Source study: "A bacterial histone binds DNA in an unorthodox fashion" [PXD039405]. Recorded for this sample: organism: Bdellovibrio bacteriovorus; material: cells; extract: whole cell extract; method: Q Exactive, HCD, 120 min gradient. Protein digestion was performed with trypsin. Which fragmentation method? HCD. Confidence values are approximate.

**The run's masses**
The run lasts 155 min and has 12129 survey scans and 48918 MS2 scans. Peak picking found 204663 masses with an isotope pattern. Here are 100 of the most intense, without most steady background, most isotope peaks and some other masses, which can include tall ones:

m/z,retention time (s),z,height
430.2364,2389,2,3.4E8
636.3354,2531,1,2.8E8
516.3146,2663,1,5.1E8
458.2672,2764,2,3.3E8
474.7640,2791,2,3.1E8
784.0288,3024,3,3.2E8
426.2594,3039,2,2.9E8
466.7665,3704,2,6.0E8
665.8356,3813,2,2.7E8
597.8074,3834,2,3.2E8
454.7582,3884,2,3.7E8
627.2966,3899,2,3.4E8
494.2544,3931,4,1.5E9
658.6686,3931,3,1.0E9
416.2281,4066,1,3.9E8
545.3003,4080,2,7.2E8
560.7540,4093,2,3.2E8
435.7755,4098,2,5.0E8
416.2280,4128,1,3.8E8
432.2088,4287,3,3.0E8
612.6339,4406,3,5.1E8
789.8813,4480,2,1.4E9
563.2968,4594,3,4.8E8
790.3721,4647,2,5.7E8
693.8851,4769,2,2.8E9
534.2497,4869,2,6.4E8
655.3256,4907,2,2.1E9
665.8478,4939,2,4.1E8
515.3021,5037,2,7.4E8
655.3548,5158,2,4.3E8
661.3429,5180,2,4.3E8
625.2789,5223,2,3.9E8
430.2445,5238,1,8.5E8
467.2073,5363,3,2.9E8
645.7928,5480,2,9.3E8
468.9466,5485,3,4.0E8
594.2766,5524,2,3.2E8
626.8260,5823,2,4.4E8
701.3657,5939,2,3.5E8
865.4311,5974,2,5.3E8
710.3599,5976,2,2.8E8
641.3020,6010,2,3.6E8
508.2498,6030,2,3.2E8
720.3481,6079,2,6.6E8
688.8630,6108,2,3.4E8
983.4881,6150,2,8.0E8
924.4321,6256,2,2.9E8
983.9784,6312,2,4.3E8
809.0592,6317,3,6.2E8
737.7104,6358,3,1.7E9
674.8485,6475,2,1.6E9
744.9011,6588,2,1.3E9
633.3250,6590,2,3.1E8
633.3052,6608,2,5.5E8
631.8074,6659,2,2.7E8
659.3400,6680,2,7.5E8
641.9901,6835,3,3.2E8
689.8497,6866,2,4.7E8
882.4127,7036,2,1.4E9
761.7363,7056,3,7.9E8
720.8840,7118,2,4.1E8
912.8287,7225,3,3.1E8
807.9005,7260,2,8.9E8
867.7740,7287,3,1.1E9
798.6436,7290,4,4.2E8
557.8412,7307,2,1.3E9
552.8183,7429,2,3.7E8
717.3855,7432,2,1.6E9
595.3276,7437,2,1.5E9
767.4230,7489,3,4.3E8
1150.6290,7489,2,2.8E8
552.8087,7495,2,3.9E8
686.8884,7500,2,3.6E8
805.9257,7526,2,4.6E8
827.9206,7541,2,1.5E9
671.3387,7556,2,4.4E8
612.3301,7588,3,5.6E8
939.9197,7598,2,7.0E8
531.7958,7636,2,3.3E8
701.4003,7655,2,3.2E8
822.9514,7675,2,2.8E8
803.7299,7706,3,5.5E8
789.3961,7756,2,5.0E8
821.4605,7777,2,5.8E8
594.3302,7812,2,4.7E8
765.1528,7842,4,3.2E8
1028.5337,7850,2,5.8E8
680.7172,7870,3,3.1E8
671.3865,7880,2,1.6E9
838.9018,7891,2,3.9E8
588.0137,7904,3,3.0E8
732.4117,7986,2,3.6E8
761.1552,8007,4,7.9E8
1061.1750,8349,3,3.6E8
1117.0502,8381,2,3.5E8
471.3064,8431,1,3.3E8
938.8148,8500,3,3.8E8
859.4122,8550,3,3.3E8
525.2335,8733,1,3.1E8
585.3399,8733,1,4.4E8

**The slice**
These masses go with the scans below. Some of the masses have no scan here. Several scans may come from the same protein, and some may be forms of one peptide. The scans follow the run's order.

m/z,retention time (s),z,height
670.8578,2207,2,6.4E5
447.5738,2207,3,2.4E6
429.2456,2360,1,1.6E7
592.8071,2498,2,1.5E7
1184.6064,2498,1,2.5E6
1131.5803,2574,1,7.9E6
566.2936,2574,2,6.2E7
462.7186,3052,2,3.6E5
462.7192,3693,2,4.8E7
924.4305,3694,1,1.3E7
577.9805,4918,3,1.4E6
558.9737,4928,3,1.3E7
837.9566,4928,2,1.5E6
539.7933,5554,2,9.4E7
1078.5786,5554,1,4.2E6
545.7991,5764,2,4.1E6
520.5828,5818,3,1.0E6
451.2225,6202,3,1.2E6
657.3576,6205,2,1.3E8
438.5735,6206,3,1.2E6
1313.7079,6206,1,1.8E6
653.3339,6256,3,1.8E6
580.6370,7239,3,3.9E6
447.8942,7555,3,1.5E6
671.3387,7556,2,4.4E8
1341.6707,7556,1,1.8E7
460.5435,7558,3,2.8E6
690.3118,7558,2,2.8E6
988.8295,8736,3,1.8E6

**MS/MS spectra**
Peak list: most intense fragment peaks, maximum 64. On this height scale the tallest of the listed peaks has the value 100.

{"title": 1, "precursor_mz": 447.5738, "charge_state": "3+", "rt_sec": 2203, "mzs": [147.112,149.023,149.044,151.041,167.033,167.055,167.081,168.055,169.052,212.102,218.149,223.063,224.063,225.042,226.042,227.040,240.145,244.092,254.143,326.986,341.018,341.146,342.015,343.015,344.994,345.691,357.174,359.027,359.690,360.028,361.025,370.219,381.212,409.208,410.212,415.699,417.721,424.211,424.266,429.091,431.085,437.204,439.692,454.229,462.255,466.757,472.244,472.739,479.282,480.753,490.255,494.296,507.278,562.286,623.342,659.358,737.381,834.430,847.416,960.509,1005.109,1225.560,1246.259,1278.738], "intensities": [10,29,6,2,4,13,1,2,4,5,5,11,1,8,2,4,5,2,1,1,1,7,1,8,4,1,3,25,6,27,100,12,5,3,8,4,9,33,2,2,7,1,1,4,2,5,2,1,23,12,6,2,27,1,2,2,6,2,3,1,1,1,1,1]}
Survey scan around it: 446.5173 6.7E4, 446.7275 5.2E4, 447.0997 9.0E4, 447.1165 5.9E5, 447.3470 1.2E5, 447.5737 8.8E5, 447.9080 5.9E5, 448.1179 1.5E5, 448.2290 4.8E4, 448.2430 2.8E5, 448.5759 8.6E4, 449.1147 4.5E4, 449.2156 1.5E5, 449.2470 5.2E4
Ions assigned:
147.112,y1 +K
218.149,y2 +A
381.212,y3 +Y
494.296,y4 +L
623.342,y5 +E
737.381,y6 +N
834.430,y7 +P
417.721,y7²⁺
370.219,b3 +RVN
507.278,b4 +H
254.143,b4²⁺
359.690,b6²⁺ +PN
847.416,b7 +E
424.211,b7²⁺
480.753,b8²⁺ +L
562.286,b9²⁺ +Y
409.208,y7-NH3²⁺
490.255,b4-NH3
415.699,b7-NH3²⁺
472.244,b8-NH3²⁺
479.282,a4
341.146,int PNE
357.174,int NEL
454.229,int PNEL
Candidate sequences:
#1 RVNHPNELYAK (prob. 99%)

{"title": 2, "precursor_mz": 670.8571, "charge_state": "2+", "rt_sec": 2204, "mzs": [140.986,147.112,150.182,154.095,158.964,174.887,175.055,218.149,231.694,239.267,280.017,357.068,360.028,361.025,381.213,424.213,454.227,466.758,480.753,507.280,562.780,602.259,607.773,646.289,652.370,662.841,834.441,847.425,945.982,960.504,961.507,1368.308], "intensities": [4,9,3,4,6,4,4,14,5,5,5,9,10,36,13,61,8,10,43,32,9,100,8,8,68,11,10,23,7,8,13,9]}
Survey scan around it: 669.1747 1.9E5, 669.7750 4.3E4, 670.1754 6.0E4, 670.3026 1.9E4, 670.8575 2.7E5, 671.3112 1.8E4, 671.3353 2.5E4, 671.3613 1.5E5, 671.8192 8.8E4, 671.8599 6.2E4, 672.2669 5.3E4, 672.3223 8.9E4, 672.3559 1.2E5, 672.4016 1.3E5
The same neutral mass as scan 1, at another charge and at about the same time. The peaks in common include that scan's b4, b7, b7²⁺, b8²⁺, y1, y2, y3 and y7.
Ions assigned:
147.112,y1 +K
218.149,y2 +A
381.213,y3 +Y
834.441,y7
507.280,b4
847.425,b7 +PNE
424.213,b7²⁺
960.504,b8 +L
480.753,b8²⁺
454.227,int PNEL
Candidate sequences:
#1 RVNHPNELYAK (prob. 99%)

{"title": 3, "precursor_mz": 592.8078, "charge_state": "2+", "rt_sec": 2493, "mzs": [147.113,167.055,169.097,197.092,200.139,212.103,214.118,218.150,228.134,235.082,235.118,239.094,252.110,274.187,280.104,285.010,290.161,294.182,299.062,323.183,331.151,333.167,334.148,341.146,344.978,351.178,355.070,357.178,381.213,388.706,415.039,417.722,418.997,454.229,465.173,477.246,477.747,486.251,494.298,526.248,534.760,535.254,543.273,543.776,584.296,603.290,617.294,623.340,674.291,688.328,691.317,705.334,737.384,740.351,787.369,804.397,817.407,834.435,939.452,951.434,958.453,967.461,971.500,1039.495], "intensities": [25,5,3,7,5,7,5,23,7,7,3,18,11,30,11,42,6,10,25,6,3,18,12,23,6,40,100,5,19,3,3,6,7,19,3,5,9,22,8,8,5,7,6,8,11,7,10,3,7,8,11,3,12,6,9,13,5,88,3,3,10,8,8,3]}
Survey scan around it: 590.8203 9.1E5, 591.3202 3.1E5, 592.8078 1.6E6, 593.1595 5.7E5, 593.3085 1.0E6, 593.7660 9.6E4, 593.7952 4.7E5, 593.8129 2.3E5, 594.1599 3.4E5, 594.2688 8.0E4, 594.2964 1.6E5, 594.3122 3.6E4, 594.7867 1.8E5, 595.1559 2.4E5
Against scan 1, this peptide measures about 156.10 Da lighter. Shared peaks include scan 1's y1, y2, y3, y4, y5, y6, y7 and y7²⁺. Moved by the same mass: scan 1's b3 to 214.118 (b2 here), b4 to 351.178 (b3 here), b7 to 691.317 (b6 here).
Ions assigned:
147.113,y1 +K
218.150,y2 +A
381.213,y3 +Y
494.298,y4 +L
623.340,y5 +E
737.384,y6 +N
834.435,y7 +P
417.722,y7²⁺
971.500,y8 +H
486.251,y8²⁺
543.273,y9²⁺ +N
214.118,b2 +VN
351.178,b3 +H
691.317,b6 +PNE
804.397,b7 +L
967.461,b8 +Y
200.139,y2-H2O
817.407,y7-NH3
477.246,y8-H2O²⁺
534.760,y9-NH3²⁺
197.092,b2-NH3
333.167,b3-H2O
334.148,b3-NH3
674.291,b6-NH3
787.369,b7-NH3
323.183,a3
584.296,parent-NH3²⁺
212.103,int PN
235.118,int HP
252.110,int NH
341.146,int PNE
357.178,int NEL
454.229,int PNEL
617.294,int PNELY
688.328,int PNELYA
543.776,y9²⁺+i
Candidate sequences:
#1 VNHPNELYAK (prob. 99%)

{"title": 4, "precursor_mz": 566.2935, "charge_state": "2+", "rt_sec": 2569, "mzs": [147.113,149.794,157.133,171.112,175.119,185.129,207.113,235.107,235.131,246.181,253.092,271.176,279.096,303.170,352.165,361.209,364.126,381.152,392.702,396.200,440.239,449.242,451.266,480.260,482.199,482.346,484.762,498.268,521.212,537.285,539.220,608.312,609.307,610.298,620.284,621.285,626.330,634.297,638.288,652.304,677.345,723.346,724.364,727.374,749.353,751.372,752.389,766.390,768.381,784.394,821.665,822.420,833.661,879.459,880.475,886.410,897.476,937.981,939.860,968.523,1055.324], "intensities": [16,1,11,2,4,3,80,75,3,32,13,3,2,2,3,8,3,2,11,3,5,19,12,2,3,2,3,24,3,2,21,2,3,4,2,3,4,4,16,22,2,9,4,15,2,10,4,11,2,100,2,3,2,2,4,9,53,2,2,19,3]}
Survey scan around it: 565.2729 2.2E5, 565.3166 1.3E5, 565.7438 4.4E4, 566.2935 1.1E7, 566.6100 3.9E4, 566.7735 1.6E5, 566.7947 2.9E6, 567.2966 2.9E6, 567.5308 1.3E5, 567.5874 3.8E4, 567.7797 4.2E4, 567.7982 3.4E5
Ions assigned:
147.113,y1 +K
246.181,y2 +V
361.209,y3 +D
498.268,y4 +H
626.330,y5 +Q
727.374,y6 +T
784.394,y7 +G
392.702,y7²⁺
897.476,y8 +I
449.242,y8²⁺
968.523,y9 +A
484.762,y9²⁺
235.107,b2 +YA
886.410,b8
480.260,y4-H2O
608.312,y5-H2O
609.307,y5-NH3
766.390,y7-H2O
879.459,y8-H2O
440.239,y8-H2O²⁺
207.113,a2
157.133,int AI-CO
171.112,int IG
185.129,int AI
253.092,int HD
381.152,int QHD
482.199,int TQHD
Candidate sequences:
#1 YAIGTQHDVK (prob. 99%)

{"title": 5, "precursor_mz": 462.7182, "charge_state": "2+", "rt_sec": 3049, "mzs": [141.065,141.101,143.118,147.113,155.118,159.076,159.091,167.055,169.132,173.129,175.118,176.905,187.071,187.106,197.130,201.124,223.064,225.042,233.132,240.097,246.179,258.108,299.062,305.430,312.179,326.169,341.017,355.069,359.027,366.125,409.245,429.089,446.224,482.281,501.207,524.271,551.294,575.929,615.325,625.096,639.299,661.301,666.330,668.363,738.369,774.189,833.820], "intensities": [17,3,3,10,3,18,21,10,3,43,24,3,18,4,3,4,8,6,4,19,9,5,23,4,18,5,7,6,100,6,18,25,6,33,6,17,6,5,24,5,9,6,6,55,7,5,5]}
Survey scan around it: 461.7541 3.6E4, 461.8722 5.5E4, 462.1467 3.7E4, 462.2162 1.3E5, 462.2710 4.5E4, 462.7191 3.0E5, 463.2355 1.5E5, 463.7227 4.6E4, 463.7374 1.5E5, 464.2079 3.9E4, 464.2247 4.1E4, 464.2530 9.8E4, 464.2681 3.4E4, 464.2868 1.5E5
Ions assigned:
147.113,y1 +K
246.179,y2 +V
409.245,y3 +Y
524.271,y4 +D
639.299,y5 +D
738.369,y6 +V
187.071,b2 +AD
159.076,a2
Candidate sequences:
#1 ADVDDYVK (prob. 99%)

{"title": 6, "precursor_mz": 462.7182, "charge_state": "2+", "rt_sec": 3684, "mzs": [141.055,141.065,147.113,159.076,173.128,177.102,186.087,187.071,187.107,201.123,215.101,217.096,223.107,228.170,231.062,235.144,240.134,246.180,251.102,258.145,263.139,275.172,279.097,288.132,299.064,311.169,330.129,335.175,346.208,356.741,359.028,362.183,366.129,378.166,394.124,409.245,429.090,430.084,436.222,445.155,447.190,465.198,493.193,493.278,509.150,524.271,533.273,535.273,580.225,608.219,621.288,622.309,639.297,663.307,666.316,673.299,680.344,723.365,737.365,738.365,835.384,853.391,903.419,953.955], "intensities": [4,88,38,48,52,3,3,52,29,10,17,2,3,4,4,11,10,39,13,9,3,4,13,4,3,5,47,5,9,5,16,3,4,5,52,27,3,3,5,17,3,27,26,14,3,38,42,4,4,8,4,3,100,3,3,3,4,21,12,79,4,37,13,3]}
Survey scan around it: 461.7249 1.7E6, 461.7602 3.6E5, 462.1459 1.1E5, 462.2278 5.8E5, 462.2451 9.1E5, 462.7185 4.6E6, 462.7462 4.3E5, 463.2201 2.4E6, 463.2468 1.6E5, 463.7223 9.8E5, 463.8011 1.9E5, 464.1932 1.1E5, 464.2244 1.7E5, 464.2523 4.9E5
The same precursor as scan 5, but 11 min later. The peaks in common include scan 5's b2, y1, y2, y3, y4, y5 and y6.
Ions assigned:
147.113,y1 +K
246.180,y2 +V
409.245,y3 +Y
524.271,y4 +D
639.297,y5 +D
738.365,y6 +V
853.391,y7 +D
187.071,b2 +AD
228.170,y2-H2O
621.288,y5-H2O
835.384,y7-H2O
159.076,a2
258.145,a3
187.107,int DV-CO
215.101,int DV
231.062,int DD
235.144,int YV-CO
251.102,int DY-CO
263.139,int YV
279.097,int DY
330.129,int DVD
378.166,int DYV
394.124,int DDY
445.155,int DVDD
493.193,int VDDY
Candidate sequences:
#1 ADVDDYVK (prob. 99%)

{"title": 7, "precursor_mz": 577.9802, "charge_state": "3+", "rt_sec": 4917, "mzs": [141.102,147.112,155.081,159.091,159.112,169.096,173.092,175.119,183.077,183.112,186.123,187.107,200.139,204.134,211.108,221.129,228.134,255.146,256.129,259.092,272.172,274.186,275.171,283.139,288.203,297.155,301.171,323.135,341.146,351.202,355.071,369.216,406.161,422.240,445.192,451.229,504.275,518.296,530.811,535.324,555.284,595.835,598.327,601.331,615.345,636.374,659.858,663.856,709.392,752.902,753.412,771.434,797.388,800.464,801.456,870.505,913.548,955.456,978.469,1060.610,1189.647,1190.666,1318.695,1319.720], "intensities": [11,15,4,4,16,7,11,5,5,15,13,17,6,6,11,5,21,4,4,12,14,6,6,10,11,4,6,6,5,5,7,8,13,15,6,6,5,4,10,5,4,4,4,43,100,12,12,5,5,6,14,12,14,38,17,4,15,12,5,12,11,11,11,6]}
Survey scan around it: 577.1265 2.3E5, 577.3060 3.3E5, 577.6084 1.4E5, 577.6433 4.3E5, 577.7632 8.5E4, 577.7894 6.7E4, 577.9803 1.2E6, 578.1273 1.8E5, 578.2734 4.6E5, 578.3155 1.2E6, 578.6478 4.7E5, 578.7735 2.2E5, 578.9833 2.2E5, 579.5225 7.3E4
Ions assigned:
147.112,y1 +K
518.296,y5
615.345,y6 +P
800.464,y7 +K(+57.02)
913.548,y8 +I
1060.610,y9 +F
530.811,y9²⁺
1189.647,y10 +E
1318.695,y11 +E
659.858,y11²⁺
709.392,y12²⁺ +V
752.902,y13²⁺ +S
228.134,b2 +IN
598.327,y6-NH3
211.108,b2-NH3
297.155,b3-H2O
200.139,a2
283.139,int PGQ
406.161,int EEF
445.192,int SVEE
Candidate sequences:
#1 INSVEEFIK(+57.02)PGQSVK (prob. 90%)

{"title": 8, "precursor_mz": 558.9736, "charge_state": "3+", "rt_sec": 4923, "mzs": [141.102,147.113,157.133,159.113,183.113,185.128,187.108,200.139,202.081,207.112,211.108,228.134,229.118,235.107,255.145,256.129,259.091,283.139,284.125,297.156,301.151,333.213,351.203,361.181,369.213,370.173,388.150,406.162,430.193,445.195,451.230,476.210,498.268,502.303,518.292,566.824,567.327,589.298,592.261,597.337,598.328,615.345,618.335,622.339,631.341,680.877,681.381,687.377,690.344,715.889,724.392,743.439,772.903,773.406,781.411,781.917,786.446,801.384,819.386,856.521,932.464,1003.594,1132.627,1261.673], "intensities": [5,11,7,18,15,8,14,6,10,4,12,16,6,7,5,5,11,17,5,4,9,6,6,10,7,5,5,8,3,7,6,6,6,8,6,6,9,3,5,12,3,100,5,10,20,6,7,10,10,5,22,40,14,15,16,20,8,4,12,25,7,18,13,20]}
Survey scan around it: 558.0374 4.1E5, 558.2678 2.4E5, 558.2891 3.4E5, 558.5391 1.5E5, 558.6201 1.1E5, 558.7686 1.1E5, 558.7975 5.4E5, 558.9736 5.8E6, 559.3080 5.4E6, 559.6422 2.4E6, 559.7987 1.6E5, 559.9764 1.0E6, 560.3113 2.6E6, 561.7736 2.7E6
Against scan 7, the neutral mass is about 57.02 Da lighter. Recurring here: that scan's b2, y1, y5 and y6. Shifted by that mass, divided by the ion's charge: scan 7's y7 to 743.439, y8 to 856.521, y9 to 1003.594, y9²⁺ to 502.303, y10 to 1132.627.
Ions assigned:
147.113,y1 +K
333.213,y3 +SV
518.292,y5 +GQ
615.345,y6 +P
743.439,y7 +K
856.521,y8 +I
1003.594,y9 +F
502.303,y9²⁺
1132.627,y10 +E
566.824,y10²⁺
1261.673,y11 +E
631.341,y11²⁺
680.877,y12²⁺ +V
724.392,y13²⁺ +S
781.411,y14²⁺ +N
228.134,b2 +IN
819.386,b7
932.464,b8 +I
597.337,y6-H2O
622.339,y11-H2O²⁺
772.903,y14-NH3²⁺
211.108,b2-NH3
297.156,b3-H2O
801.384,b7-H2O
200.139,a2
159.113,int SV-CO
187.108,int SV
202.081,int NS
229.118,int VE
259.091,int EE
283.139,int PGQ
301.151,int NSV
370.173,int PGQS
388.150,int EEF-H2O
406.162,int EEF
430.193,int NSVE
445.195,int SVEE
681.381,y12²⁺+i
773.406,y14-NH3²⁺+i
781.917,y14²⁺+i
Candidate sequences:
#1 INSVEEFIKPGQSVK (prob. 99%)

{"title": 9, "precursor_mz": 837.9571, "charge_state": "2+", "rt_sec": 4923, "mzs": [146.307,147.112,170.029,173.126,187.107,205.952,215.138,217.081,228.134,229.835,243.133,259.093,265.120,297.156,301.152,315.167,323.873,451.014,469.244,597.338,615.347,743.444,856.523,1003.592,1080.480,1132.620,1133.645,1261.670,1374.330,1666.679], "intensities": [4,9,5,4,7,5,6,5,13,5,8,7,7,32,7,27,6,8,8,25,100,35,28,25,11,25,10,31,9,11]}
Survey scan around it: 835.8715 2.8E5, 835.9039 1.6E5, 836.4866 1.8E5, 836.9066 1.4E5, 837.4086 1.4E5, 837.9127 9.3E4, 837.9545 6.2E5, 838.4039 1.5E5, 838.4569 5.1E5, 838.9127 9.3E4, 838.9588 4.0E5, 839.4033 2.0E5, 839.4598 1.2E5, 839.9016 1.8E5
The same neutral mass as scan 8, at another charge and at about the same time. Recurring here: that scan's b2, y1, y6, y7, y8, y9 and y11.
Ions assigned:
147.112,y1 +K
615.347,y6
743.444,y7 +K
856.523,y8 +I
1003.592,y9 +F
1261.670,y11 +EE
228.134,b2 +IN
315.167,b3 +S
597.338,y6-H2O
297.156,b3-H2O
187.107,int SV
259.093,int EE
301.152,int NSV
Candidate sequences:
#1 INSVEEFIKPGQSVK (prob. 99%)

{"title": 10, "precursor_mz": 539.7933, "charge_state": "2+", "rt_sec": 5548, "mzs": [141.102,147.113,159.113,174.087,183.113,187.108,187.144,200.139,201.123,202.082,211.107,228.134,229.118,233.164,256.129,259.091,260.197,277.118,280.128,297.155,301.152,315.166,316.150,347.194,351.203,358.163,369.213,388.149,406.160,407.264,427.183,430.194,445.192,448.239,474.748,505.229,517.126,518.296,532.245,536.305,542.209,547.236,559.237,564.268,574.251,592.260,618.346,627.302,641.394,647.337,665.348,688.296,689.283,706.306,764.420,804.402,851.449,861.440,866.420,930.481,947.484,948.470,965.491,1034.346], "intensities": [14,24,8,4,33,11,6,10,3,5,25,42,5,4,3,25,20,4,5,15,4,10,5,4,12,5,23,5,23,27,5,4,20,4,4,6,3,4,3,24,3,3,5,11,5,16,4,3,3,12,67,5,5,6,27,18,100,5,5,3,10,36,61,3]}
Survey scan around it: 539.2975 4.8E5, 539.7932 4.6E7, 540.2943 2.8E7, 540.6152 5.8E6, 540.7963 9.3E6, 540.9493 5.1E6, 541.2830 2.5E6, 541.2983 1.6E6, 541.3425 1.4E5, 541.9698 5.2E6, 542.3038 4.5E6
Compared with scan 8, this peptide measures about 596.33 Da lighter. Shared peaks include scan 8's b2 and y1. Moved by the same mass: scan 8's y8 to 260.197 (y2 here), y9 to 407.264 (y3 here), y10 to 536.305 (y4 here), y11 to 665.348 (y5 here).
Ions assigned:
147.113,y1 +K
260.197,y2 +I
407.264,y3 +F
536.305,y4 +E
665.348,y5 +E
764.420,y6 +V
851.449,y7 +S
965.491,y8 +N
228.134,b2 +IN
315.166,b3 +S
518.296,y4-H2O
647.337,y5-H2O
947.484,y8-H2O
948.470,y8-NH3
211.107,b2-NH3
297.155,b3-H2O
200.139,a2
159.113,int SV-CO
174.087,int NS-CO
187.108,int SV
201.123,int VE-CO
202.082,int NS
229.118,int VE
259.091,int EE
277.118,int EF
301.152,int NSV
316.150,int SVE
358.163,int VEE
388.149,int EEF-H2O
406.160,int EEF
430.194,int NSVE
445.192,int SVEE
505.229,int VEEF
Candidate sequences:
#1 INSVEEFIK (prob. 99%)

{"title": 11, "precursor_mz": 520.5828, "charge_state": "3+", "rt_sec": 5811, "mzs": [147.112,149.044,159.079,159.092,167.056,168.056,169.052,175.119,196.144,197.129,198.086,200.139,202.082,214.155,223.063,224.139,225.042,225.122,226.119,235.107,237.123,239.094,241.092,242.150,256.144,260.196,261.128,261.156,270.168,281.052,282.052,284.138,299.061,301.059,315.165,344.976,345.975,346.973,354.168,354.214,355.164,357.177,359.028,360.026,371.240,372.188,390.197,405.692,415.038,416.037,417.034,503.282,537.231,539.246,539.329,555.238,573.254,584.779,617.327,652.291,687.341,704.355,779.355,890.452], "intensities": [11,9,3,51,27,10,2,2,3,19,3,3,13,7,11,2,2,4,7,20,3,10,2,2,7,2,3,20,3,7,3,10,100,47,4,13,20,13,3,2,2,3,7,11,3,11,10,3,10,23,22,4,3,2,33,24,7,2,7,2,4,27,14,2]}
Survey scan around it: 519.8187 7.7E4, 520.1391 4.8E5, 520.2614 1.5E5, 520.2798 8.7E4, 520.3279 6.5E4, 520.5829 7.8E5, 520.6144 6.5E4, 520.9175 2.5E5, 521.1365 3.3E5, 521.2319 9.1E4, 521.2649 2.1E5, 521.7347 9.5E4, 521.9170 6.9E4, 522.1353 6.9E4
Ions assigned:
147.112,y1 +K
261.156,y2 +N
390.197,y3 +E
503.282,y4 +I
617.327,y5 +N
704.355,y6 +S
890.452,y7 +W
242.150,b2 +QL
573.254,b5 +ESD
372.188,y3-H2O
687.341,y6-NH3
224.139,b2-H2O
225.122,b2-NH3
354.168,b3-NH3
555.238,b5-H2O
652.291,b6-H2O
214.155,a2
315.165,int SNI
357.177,int NIE
159.092,imm W
Candidate sequences:
#1 QLESDPWSNIENK (prob. 99%)

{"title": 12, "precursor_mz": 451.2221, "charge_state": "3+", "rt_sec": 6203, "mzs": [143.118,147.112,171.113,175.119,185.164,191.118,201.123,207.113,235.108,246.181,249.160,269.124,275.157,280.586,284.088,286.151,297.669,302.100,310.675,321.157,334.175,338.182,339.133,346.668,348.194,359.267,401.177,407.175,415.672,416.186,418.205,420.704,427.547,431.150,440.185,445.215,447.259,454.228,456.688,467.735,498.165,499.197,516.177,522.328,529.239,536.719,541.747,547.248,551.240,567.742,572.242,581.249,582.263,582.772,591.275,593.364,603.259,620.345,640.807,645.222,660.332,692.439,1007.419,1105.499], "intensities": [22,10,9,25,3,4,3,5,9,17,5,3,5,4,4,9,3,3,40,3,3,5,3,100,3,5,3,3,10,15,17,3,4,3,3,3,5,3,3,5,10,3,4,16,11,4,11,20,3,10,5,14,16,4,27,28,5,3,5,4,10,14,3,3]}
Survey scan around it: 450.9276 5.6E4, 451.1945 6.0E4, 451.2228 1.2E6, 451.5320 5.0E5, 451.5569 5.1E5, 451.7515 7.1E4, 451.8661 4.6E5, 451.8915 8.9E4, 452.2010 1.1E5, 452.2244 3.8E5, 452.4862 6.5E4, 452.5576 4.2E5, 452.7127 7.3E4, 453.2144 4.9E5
Ions assigned:
175.119,y1 +R
418.205,y3 +NE
547.248,y4 +E
660.332,y5 +I
456.688,y7²⁺ +VD(+37.95)
541.747,y9²⁺ +LG
591.275,y10²⁺ +V
640.807,y11²⁺ +V
427.547,y11³⁺
171.113,b2 +AV
286.151,y2-H2O
401.177,y3-NH3
529.239,y4-H2O
582.263,y10-H2O²⁺
582.772,y10-NH3²⁺
143.118,a2
445.215,parent-H2O³⁺
Candidate sequences:
#1 AVVLGVDIENER with a calcium ion in place of two protons (+37.947 Da); the site is not settled (prob. 90%)

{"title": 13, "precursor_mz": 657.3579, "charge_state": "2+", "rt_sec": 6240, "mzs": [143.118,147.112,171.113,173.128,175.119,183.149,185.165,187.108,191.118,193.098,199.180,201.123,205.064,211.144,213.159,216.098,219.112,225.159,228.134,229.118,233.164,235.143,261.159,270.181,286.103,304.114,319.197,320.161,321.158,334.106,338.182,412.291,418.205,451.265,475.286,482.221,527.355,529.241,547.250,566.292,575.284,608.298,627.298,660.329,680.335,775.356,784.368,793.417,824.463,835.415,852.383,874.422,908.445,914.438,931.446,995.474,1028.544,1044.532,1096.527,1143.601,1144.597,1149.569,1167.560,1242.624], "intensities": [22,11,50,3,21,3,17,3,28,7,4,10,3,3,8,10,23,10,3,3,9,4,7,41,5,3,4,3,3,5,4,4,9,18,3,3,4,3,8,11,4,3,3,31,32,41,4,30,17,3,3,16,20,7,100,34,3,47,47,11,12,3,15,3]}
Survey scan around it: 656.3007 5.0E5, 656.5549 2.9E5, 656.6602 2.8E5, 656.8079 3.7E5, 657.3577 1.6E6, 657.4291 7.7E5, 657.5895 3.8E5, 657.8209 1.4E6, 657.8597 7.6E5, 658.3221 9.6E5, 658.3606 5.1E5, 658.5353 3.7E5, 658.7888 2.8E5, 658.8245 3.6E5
Against scan 12, the neutral mass is about 37.94 Da lighter. The peaks in common include scan 12's b2, y1, y3, y4 and y5.
Ions assigned:
175.119,y1 +R
418.205,y3 +NE
547.250,y4 +E
660.329,y5 +I
775.356,y6 +D
874.422,y7 +V
931.446,y8 +G
1044.532,y9 +L
1143.601,y10 +V
171.113,b2 +AV
270.181,b3 +V
529.241,y4-H2O
143.118,a2
185.165,int VL-CO
201.123,int DI-CO
213.159,int VL
229.118,int DI
1144.597,y10+i
Candidate sequences:
#1 AVVLGVDIENER (prob. 99%)
Likely co-fragmented peptide: FATSDLNDLYR/2 at m/z 657.82, with b2 219.112, b3 320.161, y2 338.182, y3 451.265, y4 566.292, y5 680.335, y6 793.417, y7 908.445, y8 995.474, y9 1096.527, y10 1167.560

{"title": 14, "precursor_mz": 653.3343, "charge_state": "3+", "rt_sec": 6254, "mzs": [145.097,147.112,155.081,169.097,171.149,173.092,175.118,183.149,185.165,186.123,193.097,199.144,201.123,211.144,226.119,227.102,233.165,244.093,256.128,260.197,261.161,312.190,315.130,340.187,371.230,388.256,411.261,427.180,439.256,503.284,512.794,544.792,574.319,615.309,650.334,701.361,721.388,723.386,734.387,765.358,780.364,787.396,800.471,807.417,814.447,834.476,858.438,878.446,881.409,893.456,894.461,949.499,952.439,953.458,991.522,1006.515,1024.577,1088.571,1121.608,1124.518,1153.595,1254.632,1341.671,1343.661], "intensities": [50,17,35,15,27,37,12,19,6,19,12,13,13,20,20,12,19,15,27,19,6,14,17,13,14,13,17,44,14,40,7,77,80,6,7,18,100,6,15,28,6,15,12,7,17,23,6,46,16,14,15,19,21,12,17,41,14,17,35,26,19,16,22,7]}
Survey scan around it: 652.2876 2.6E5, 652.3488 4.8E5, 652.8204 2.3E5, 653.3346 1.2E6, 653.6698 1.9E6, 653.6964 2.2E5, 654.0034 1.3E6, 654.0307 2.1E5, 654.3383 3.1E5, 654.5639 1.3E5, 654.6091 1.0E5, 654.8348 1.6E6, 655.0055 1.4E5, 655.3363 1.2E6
Ions assigned:
147.112,y1 +K
260.197,y2 +L
388.256,y3 +Q
503.284,y4 +D
574.319,y5 +A
721.388,y6 +F
834.476,y7 +L
949.499,y8 +D
1006.515,y9 +G
1153.595,y10 +F
1254.632,y11 +T
1341.671,y12 +S
807.417,y14²⁺ +SK(+57.02)
893.456,y16²⁺ +AT
173.092,b2 +AT
1124.518,b11
371.230,y3-NH3
155.081,b2-H2O
226.119,b3-H2O
787.396,b8-H2O
145.097,a2
233.165,int LF-CO
244.093,int DQ
261.161,int LF
315.130,int ADQ
Candidate sequences:
#1 ATATSK(+57.02)STFGDLFADQLK (prob. 75%)
#2 another sequence or form (prob. 25%)

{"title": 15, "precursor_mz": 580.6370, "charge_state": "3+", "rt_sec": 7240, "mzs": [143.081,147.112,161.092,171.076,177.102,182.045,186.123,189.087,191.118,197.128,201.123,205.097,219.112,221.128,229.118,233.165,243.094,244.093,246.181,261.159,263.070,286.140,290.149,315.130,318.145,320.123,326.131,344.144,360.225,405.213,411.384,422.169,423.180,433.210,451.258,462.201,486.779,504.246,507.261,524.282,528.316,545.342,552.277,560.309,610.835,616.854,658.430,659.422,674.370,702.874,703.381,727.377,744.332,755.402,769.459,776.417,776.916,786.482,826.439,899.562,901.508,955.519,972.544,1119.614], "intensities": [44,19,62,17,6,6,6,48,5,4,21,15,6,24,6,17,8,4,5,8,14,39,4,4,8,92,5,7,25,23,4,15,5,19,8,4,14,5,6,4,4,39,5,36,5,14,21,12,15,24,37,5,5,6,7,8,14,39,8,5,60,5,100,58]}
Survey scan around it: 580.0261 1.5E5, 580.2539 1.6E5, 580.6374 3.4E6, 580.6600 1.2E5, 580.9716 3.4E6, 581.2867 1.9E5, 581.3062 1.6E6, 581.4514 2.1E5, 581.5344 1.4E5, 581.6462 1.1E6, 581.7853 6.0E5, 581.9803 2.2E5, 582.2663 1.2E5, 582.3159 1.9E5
Ions assigned:
147.112,y1 +K
246.181,y2 +V
360.225,y3 +N
545.342,y4 +K(+57.02)
658.430,y5 +L
786.482,y6 +Q
901.508,y7 +D
451.258,y7²⁺
972.544,y8 +A
486.779,y8²⁺
1119.614,y9 +F
560.309,y9²⁺
616.854,y10²⁺ +L
674.370,y11²⁺ +D
702.874,y12²⁺ +G
776.417,y13²⁺ +F
189.087,b2 +ST
528.316,y4-NH3
769.459,y6-NH3
955.519,y8-NH3
171.076,b2-H2O
318.145,b3-H2O
161.092,a2
177.102,int FG-CO
191.118,int FA-CO
201.123,int DL-CO
205.097,int FG
219.112,int FA
229.118,int DL
233.165,int LF-CO
244.093,int DQ
261.159,int LF
286.140,int GDL
315.130,int ADQ
320.123,int FGD
433.210,int FGDL
462.201,int FADQ
703.381,y12²⁺+i
776.916,y13²⁺+i
Candidate sequences:
#1 STFGDLFADQLK(+57.02)NVK (prob. 90%)

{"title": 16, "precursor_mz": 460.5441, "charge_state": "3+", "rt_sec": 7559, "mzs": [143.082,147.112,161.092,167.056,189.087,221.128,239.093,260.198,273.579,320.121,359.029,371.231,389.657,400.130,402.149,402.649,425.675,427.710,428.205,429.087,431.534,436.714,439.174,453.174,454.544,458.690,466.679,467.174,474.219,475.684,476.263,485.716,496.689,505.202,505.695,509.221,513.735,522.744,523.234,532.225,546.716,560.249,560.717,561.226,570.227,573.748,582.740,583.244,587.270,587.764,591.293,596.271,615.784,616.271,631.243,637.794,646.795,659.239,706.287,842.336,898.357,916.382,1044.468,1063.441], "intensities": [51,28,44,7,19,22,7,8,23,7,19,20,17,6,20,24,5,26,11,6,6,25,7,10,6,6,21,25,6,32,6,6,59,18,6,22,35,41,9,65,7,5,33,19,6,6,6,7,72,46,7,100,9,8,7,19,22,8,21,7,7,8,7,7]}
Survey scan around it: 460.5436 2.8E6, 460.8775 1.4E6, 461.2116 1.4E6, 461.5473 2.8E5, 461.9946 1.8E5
Compared with scan 15, the neutral mass is about 360.28 Da lighter. The peaks in common include that scan's b2 and y1. Shifted by that mass, divided by the ion's charge: that scan's y12²⁺ to 522.744 (y9²⁺ here), y13²⁺ to 596.271 (y10²⁺ here).
Ions assigned:
147.112,y1 +K
260.198,y2 +L
1044.468,y9
522.744,y9²⁺
596.271,y10²⁺ +F
646.795,y11²⁺ +T
431.534,y11³⁺
189.087,b2 +ST
659.239,b6
371.231,y3-NH3
485.716,y8-NH3²⁺
513.735,y9-H2O²⁺
587.270,y10-H2O²⁺
587.764,y10-NH3²⁺
637.794,y11-H2O²⁺
161.092,a2
631.243,a6
454.544,parent-H2O³⁺
Candidate sequences:
#1 STFGDLFADQLK, carrying a calcium ion in place of two protons (+37.947 Da) at an undetermined site (prob. 90%)

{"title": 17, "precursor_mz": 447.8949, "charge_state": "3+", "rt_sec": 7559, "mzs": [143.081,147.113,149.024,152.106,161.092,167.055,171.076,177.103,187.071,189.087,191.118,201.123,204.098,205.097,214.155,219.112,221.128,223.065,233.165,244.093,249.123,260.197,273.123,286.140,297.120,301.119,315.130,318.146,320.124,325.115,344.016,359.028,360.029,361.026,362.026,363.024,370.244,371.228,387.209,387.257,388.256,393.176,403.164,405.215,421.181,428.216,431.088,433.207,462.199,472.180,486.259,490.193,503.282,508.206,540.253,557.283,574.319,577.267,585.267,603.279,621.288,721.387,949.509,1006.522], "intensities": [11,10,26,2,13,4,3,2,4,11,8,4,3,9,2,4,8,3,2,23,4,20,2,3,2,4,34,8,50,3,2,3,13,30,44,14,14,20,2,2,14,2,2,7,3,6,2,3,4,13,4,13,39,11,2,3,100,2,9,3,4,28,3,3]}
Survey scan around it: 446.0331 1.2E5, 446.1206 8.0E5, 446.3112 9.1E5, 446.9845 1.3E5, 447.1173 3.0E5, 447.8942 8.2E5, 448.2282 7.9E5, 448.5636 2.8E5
Relative to scan 16, the neutral mass is about 37.95 Da lighter. The peaks in common include that scan's b2, y1 and y2. Shifted by that mass: that scan's b6 to 621.288, y9 to 1006.522.
Ions assigned:
147.113,y1 +K
260.197,y2 +L
388.256,y3 +Q
503.282,y4 +D
574.319,y5 +A
721.387,y6 +F
1006.522,y9 +GDL
189.087,b2 +ST
393.176,b4 +FG
508.206,b5 +D
621.288,b6 +L
370.244,y3-H2O
371.228,y3-NH3
486.259,y4-NH3
171.076,b2-H2O
318.146,b3-H2O
490.193,b5-H2O
603.279,b6-H2O
161.092,a2
177.103,int FG-CO
187.071,int AD
191.118,int FA-CO
205.097,int FG
219.112,int FA
221.128,int TF-CO
244.093,int DQ
249.123,int TF
286.140,int GDL
315.130,int ADQ
320.124,int FGD
428.216,int ADQL
433.207,int FGDL
462.199,int FADQ
Candidate sequences:
#1 STFGDLFADQLK (prob. 99%)

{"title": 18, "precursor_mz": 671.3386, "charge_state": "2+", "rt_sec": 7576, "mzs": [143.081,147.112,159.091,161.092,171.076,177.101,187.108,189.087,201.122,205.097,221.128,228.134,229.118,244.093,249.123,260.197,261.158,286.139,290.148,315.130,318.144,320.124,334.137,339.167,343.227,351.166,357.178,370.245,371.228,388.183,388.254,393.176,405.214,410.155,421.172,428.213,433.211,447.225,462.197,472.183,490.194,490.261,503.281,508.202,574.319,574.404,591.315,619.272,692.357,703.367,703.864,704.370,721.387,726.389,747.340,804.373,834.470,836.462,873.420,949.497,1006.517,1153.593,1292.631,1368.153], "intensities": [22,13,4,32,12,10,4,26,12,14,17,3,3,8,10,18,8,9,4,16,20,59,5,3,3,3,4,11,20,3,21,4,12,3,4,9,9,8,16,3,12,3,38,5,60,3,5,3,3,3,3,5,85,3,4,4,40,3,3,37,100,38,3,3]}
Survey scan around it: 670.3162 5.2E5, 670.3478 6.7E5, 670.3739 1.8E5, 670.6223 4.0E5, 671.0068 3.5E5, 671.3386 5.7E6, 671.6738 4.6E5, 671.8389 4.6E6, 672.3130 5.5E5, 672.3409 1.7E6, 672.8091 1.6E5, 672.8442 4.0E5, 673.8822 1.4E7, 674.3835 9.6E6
Same neutral mass as scan 17, in a different charge state and at about the same time. Shared peaks include scan 17's b5, y1, y2, y3, y4, y5, y6 and y9.
Ions assigned:
147.112,y1 +K
260.197,y2 +L
388.254,y3 +Q
503.281,y4 +D
574.319,y5 +A
721.387,y6 +F
834.470,y7 +L
949.497,y8 +D
1006.517,y9 +G
1153.593,y10 +F
189.087,b2 +ST
393.176,b4 +FG
508.202,b5 +D
370.245,y3-H2O
371.228,y3-NH3
171.076,b2-H2O
318.144,b3-H2O
490.194,b5-H2O
161.092,a2
177.101,int FG-CO
201.122,int DL-CO
205.097,int FG
221.128,int TF-CO
229.118,int DL
244.093,int DQ
249.123,int TF
261.158,int LF
286.139,int GDL
315.130,int ADQ
320.124,int FGD
334.137,int FAD
357.178,int DQL
421.172,int TFGD
428.213,int ADQL
447.225,int DLFA
462.197,int FADQ
Candidate sequences:
#1 STFGDLFADQLK (prob. 99%)

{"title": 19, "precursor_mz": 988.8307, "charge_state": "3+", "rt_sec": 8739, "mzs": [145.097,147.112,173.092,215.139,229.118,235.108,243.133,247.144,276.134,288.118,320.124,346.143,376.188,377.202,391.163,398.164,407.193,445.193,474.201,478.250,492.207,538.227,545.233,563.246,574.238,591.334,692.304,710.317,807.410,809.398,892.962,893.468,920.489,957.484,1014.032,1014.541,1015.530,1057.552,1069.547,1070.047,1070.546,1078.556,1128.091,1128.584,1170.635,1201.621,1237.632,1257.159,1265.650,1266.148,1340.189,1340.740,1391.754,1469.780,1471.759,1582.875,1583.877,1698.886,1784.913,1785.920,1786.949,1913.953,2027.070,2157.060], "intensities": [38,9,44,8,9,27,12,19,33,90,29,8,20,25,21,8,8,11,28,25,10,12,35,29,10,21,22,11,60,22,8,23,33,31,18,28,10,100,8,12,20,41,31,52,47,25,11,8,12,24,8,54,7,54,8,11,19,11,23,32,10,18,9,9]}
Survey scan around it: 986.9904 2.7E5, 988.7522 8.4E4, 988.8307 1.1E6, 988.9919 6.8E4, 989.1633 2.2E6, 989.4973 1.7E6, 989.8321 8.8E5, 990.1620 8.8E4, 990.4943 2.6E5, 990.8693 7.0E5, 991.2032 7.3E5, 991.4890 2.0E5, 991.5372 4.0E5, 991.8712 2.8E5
Ions assigned:
147.112,y1 +K
377.202,y3 +TE
478.250,y4 +T
591.334,y5 +L
807.410,y7 +SE
920.489,y8 +I
1057.552,y9 +H
1170.635,y10 +I
1340.740,y12 +GL
1469.780,y13 +E
1582.875,y14 +I
1784.913,y16 +SD
892.962,y16²⁺
1913.953,y17 +E
957.484,y17²⁺
2027.070,y18 +L
1014.032,y18²⁺
1078.556,y19²⁺ +E
1128.091,y20²⁺ +V
1201.621,y21²⁺ +F
1265.650,y23²⁺ +GA
173.092,b2 +TA
288.118,b3 +D
492.207,b5 +FG
563.246,b6 +A
710.317,b7 +F
1069.547,y19-H2O²⁺
1070.047,y19-NH3²⁺
474.201,b5-H2O
545.233,b6-H2O
692.304,b7-H2O
1070.546,b20-H2O²⁺
145.097,a2
215.139,int LT
229.118,int VE
243.133,int EL
247.144,int FV
276.134,int FGA
320.124,int DFG
376.188,int FVE
391.163,int ADFG
445.193,int LESD
1014.541,y18²⁺+i
1128.584,y20²⁺+i
1266.148,y23²⁺+i
1583.877,y14+i
1785.920,y16+i
Candidate sequences:
#1 TADFGAFVELESDIEGLIHISELTTEK (prob. 99%)

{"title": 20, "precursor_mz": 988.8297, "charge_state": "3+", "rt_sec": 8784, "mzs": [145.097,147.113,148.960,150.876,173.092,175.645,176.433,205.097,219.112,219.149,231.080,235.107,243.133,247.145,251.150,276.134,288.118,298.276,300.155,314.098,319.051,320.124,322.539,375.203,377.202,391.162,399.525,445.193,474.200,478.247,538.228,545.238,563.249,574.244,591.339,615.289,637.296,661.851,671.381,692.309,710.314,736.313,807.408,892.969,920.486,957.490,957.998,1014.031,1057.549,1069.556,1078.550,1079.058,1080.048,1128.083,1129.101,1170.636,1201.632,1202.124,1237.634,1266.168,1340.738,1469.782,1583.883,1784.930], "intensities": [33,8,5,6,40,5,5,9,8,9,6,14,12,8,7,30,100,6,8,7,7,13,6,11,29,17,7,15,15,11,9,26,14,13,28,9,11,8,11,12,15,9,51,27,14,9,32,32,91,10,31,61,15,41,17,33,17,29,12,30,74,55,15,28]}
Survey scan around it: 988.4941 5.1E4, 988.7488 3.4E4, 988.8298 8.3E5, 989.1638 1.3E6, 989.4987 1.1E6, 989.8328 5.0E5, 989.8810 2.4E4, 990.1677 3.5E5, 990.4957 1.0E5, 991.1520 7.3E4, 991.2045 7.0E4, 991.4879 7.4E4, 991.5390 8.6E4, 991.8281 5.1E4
Same precursor as scan 19. Shared peaks include scan 19's y13, y16, y16²⁺, y17²⁺, y18²⁺, y19²⁺, y20²⁺ and y21²⁺.
Ions assigned:
147.113,y1 +K
377.202,y3 +TE
478.247,y4 +T
591.339,y5 +L
807.408,y7 +SE
920.486,y8 +I
1057.549,y9 +H
1170.636,y10 +I
1340.738,y12 +GL
1469.782,y13 +E
1784.930,y16 +SDI
892.969,y16²⁺
957.490,y17²⁺ +E
1014.031,y18²⁺ +L
1078.550,y19²⁺ +E
1128.083,y20²⁺ +V
1201.632,y21²⁺ +F
173.092,b2 +TA
288.118,b3 +D
563.249,b6 +FGA
710.314,b7 +F
1069.556,y19-H2O²⁺
474.200,b5-H2O
545.238,b6-H2O
692.309,b7-H2O
145.097,a2
205.097,int FG
219.112,int AF
219.149,int FV-CO
243.133,int EL
247.145,int FV
251.150,int IH
276.134,int FGA
300.155,int IEG
320.124,int DFG
375.203,int GAFV
391.162,int ADFG
445.193,int LESD
1079.058,y19²⁺+i
1202.124,y21²⁺+i
Candidate sequences:
#1 TADFGAFVELESDIEGLIHISELTTEK (prob. 99%)

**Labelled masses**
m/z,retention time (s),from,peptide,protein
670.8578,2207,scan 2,RVNHPNELYAK,rpsA
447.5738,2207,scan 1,RVNHPNELYAK,rpsA
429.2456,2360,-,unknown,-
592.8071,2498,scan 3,VNHPNELYAK,rpsA
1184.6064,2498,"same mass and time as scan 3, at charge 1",VNHPNELYAK,rpsA
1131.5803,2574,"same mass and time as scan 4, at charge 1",YAIGTQHDVK,rpsA
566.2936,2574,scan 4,YAIGTQHDVK,rpsA
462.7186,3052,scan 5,ADVDDYVK,rpsA
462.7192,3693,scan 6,ADVDDYVK,rpsA
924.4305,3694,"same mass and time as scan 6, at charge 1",ADVDDYVK,rpsA
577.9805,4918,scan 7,INSVEEFIK(+57.02)PGQSVK,rpsA
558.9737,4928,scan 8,INSVEEFIKPGQSVK,rpsA
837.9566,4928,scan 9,INSVEEFIKPGQSVK,rpsA
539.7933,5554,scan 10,INSVEEFIK,rpsA
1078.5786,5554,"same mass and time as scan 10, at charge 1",INSVEEFIK,rpsA
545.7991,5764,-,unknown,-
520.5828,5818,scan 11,QLESDPWSNIENK,rpsA
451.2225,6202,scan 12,AVVLGVDIENER + a calcium ion in place of two protons (+37.947 Da) (site open),rpsA
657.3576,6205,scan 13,AVVLGVDIENER,rpsA
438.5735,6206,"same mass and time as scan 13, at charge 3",AVVLGVDIENER,rpsA
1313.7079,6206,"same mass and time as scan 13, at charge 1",AVVLGVDIENER,rpsA
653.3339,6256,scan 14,ATATSK(+57.02)STFGDLFADQLK (uncertain),"rpsA, if the peptide is right"
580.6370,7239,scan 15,STFGDLFADQLK(+57.02)NVK,rpsA
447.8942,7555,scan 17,STFGDLFADQLK,rpsA
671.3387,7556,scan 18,STFGDLFADQLK,rpsA
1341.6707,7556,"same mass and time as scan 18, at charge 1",STFGDLFADQLK,rpsA
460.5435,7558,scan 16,"STFGDLFADQLK plus a calcium ion in place of two protons (+37.947 Da), site not determined",rpsA
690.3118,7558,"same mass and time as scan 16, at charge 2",STFGDLFADQLK with a calcium ion in place of two protons (+37.947 Da); the site is not settled,rpsA
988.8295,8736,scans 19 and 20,TADFGAFVELESDIEGLIHISELTTEK,rpsA

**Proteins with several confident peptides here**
- Scans 1, 2, 3, 4, 5, 6, 7, 8, 9, 10, 11, 12, 13, 15, 16, 17, 18, 19 and 20: 11 peptides of Small ribosomal subunit protein bS1 (rpsA, Q6MP05). These scans cover residues 434-444, 450-461, 468-490, 494-535, 562-569 and 577-591 of its 595 residues. Scan 14 may belong here too.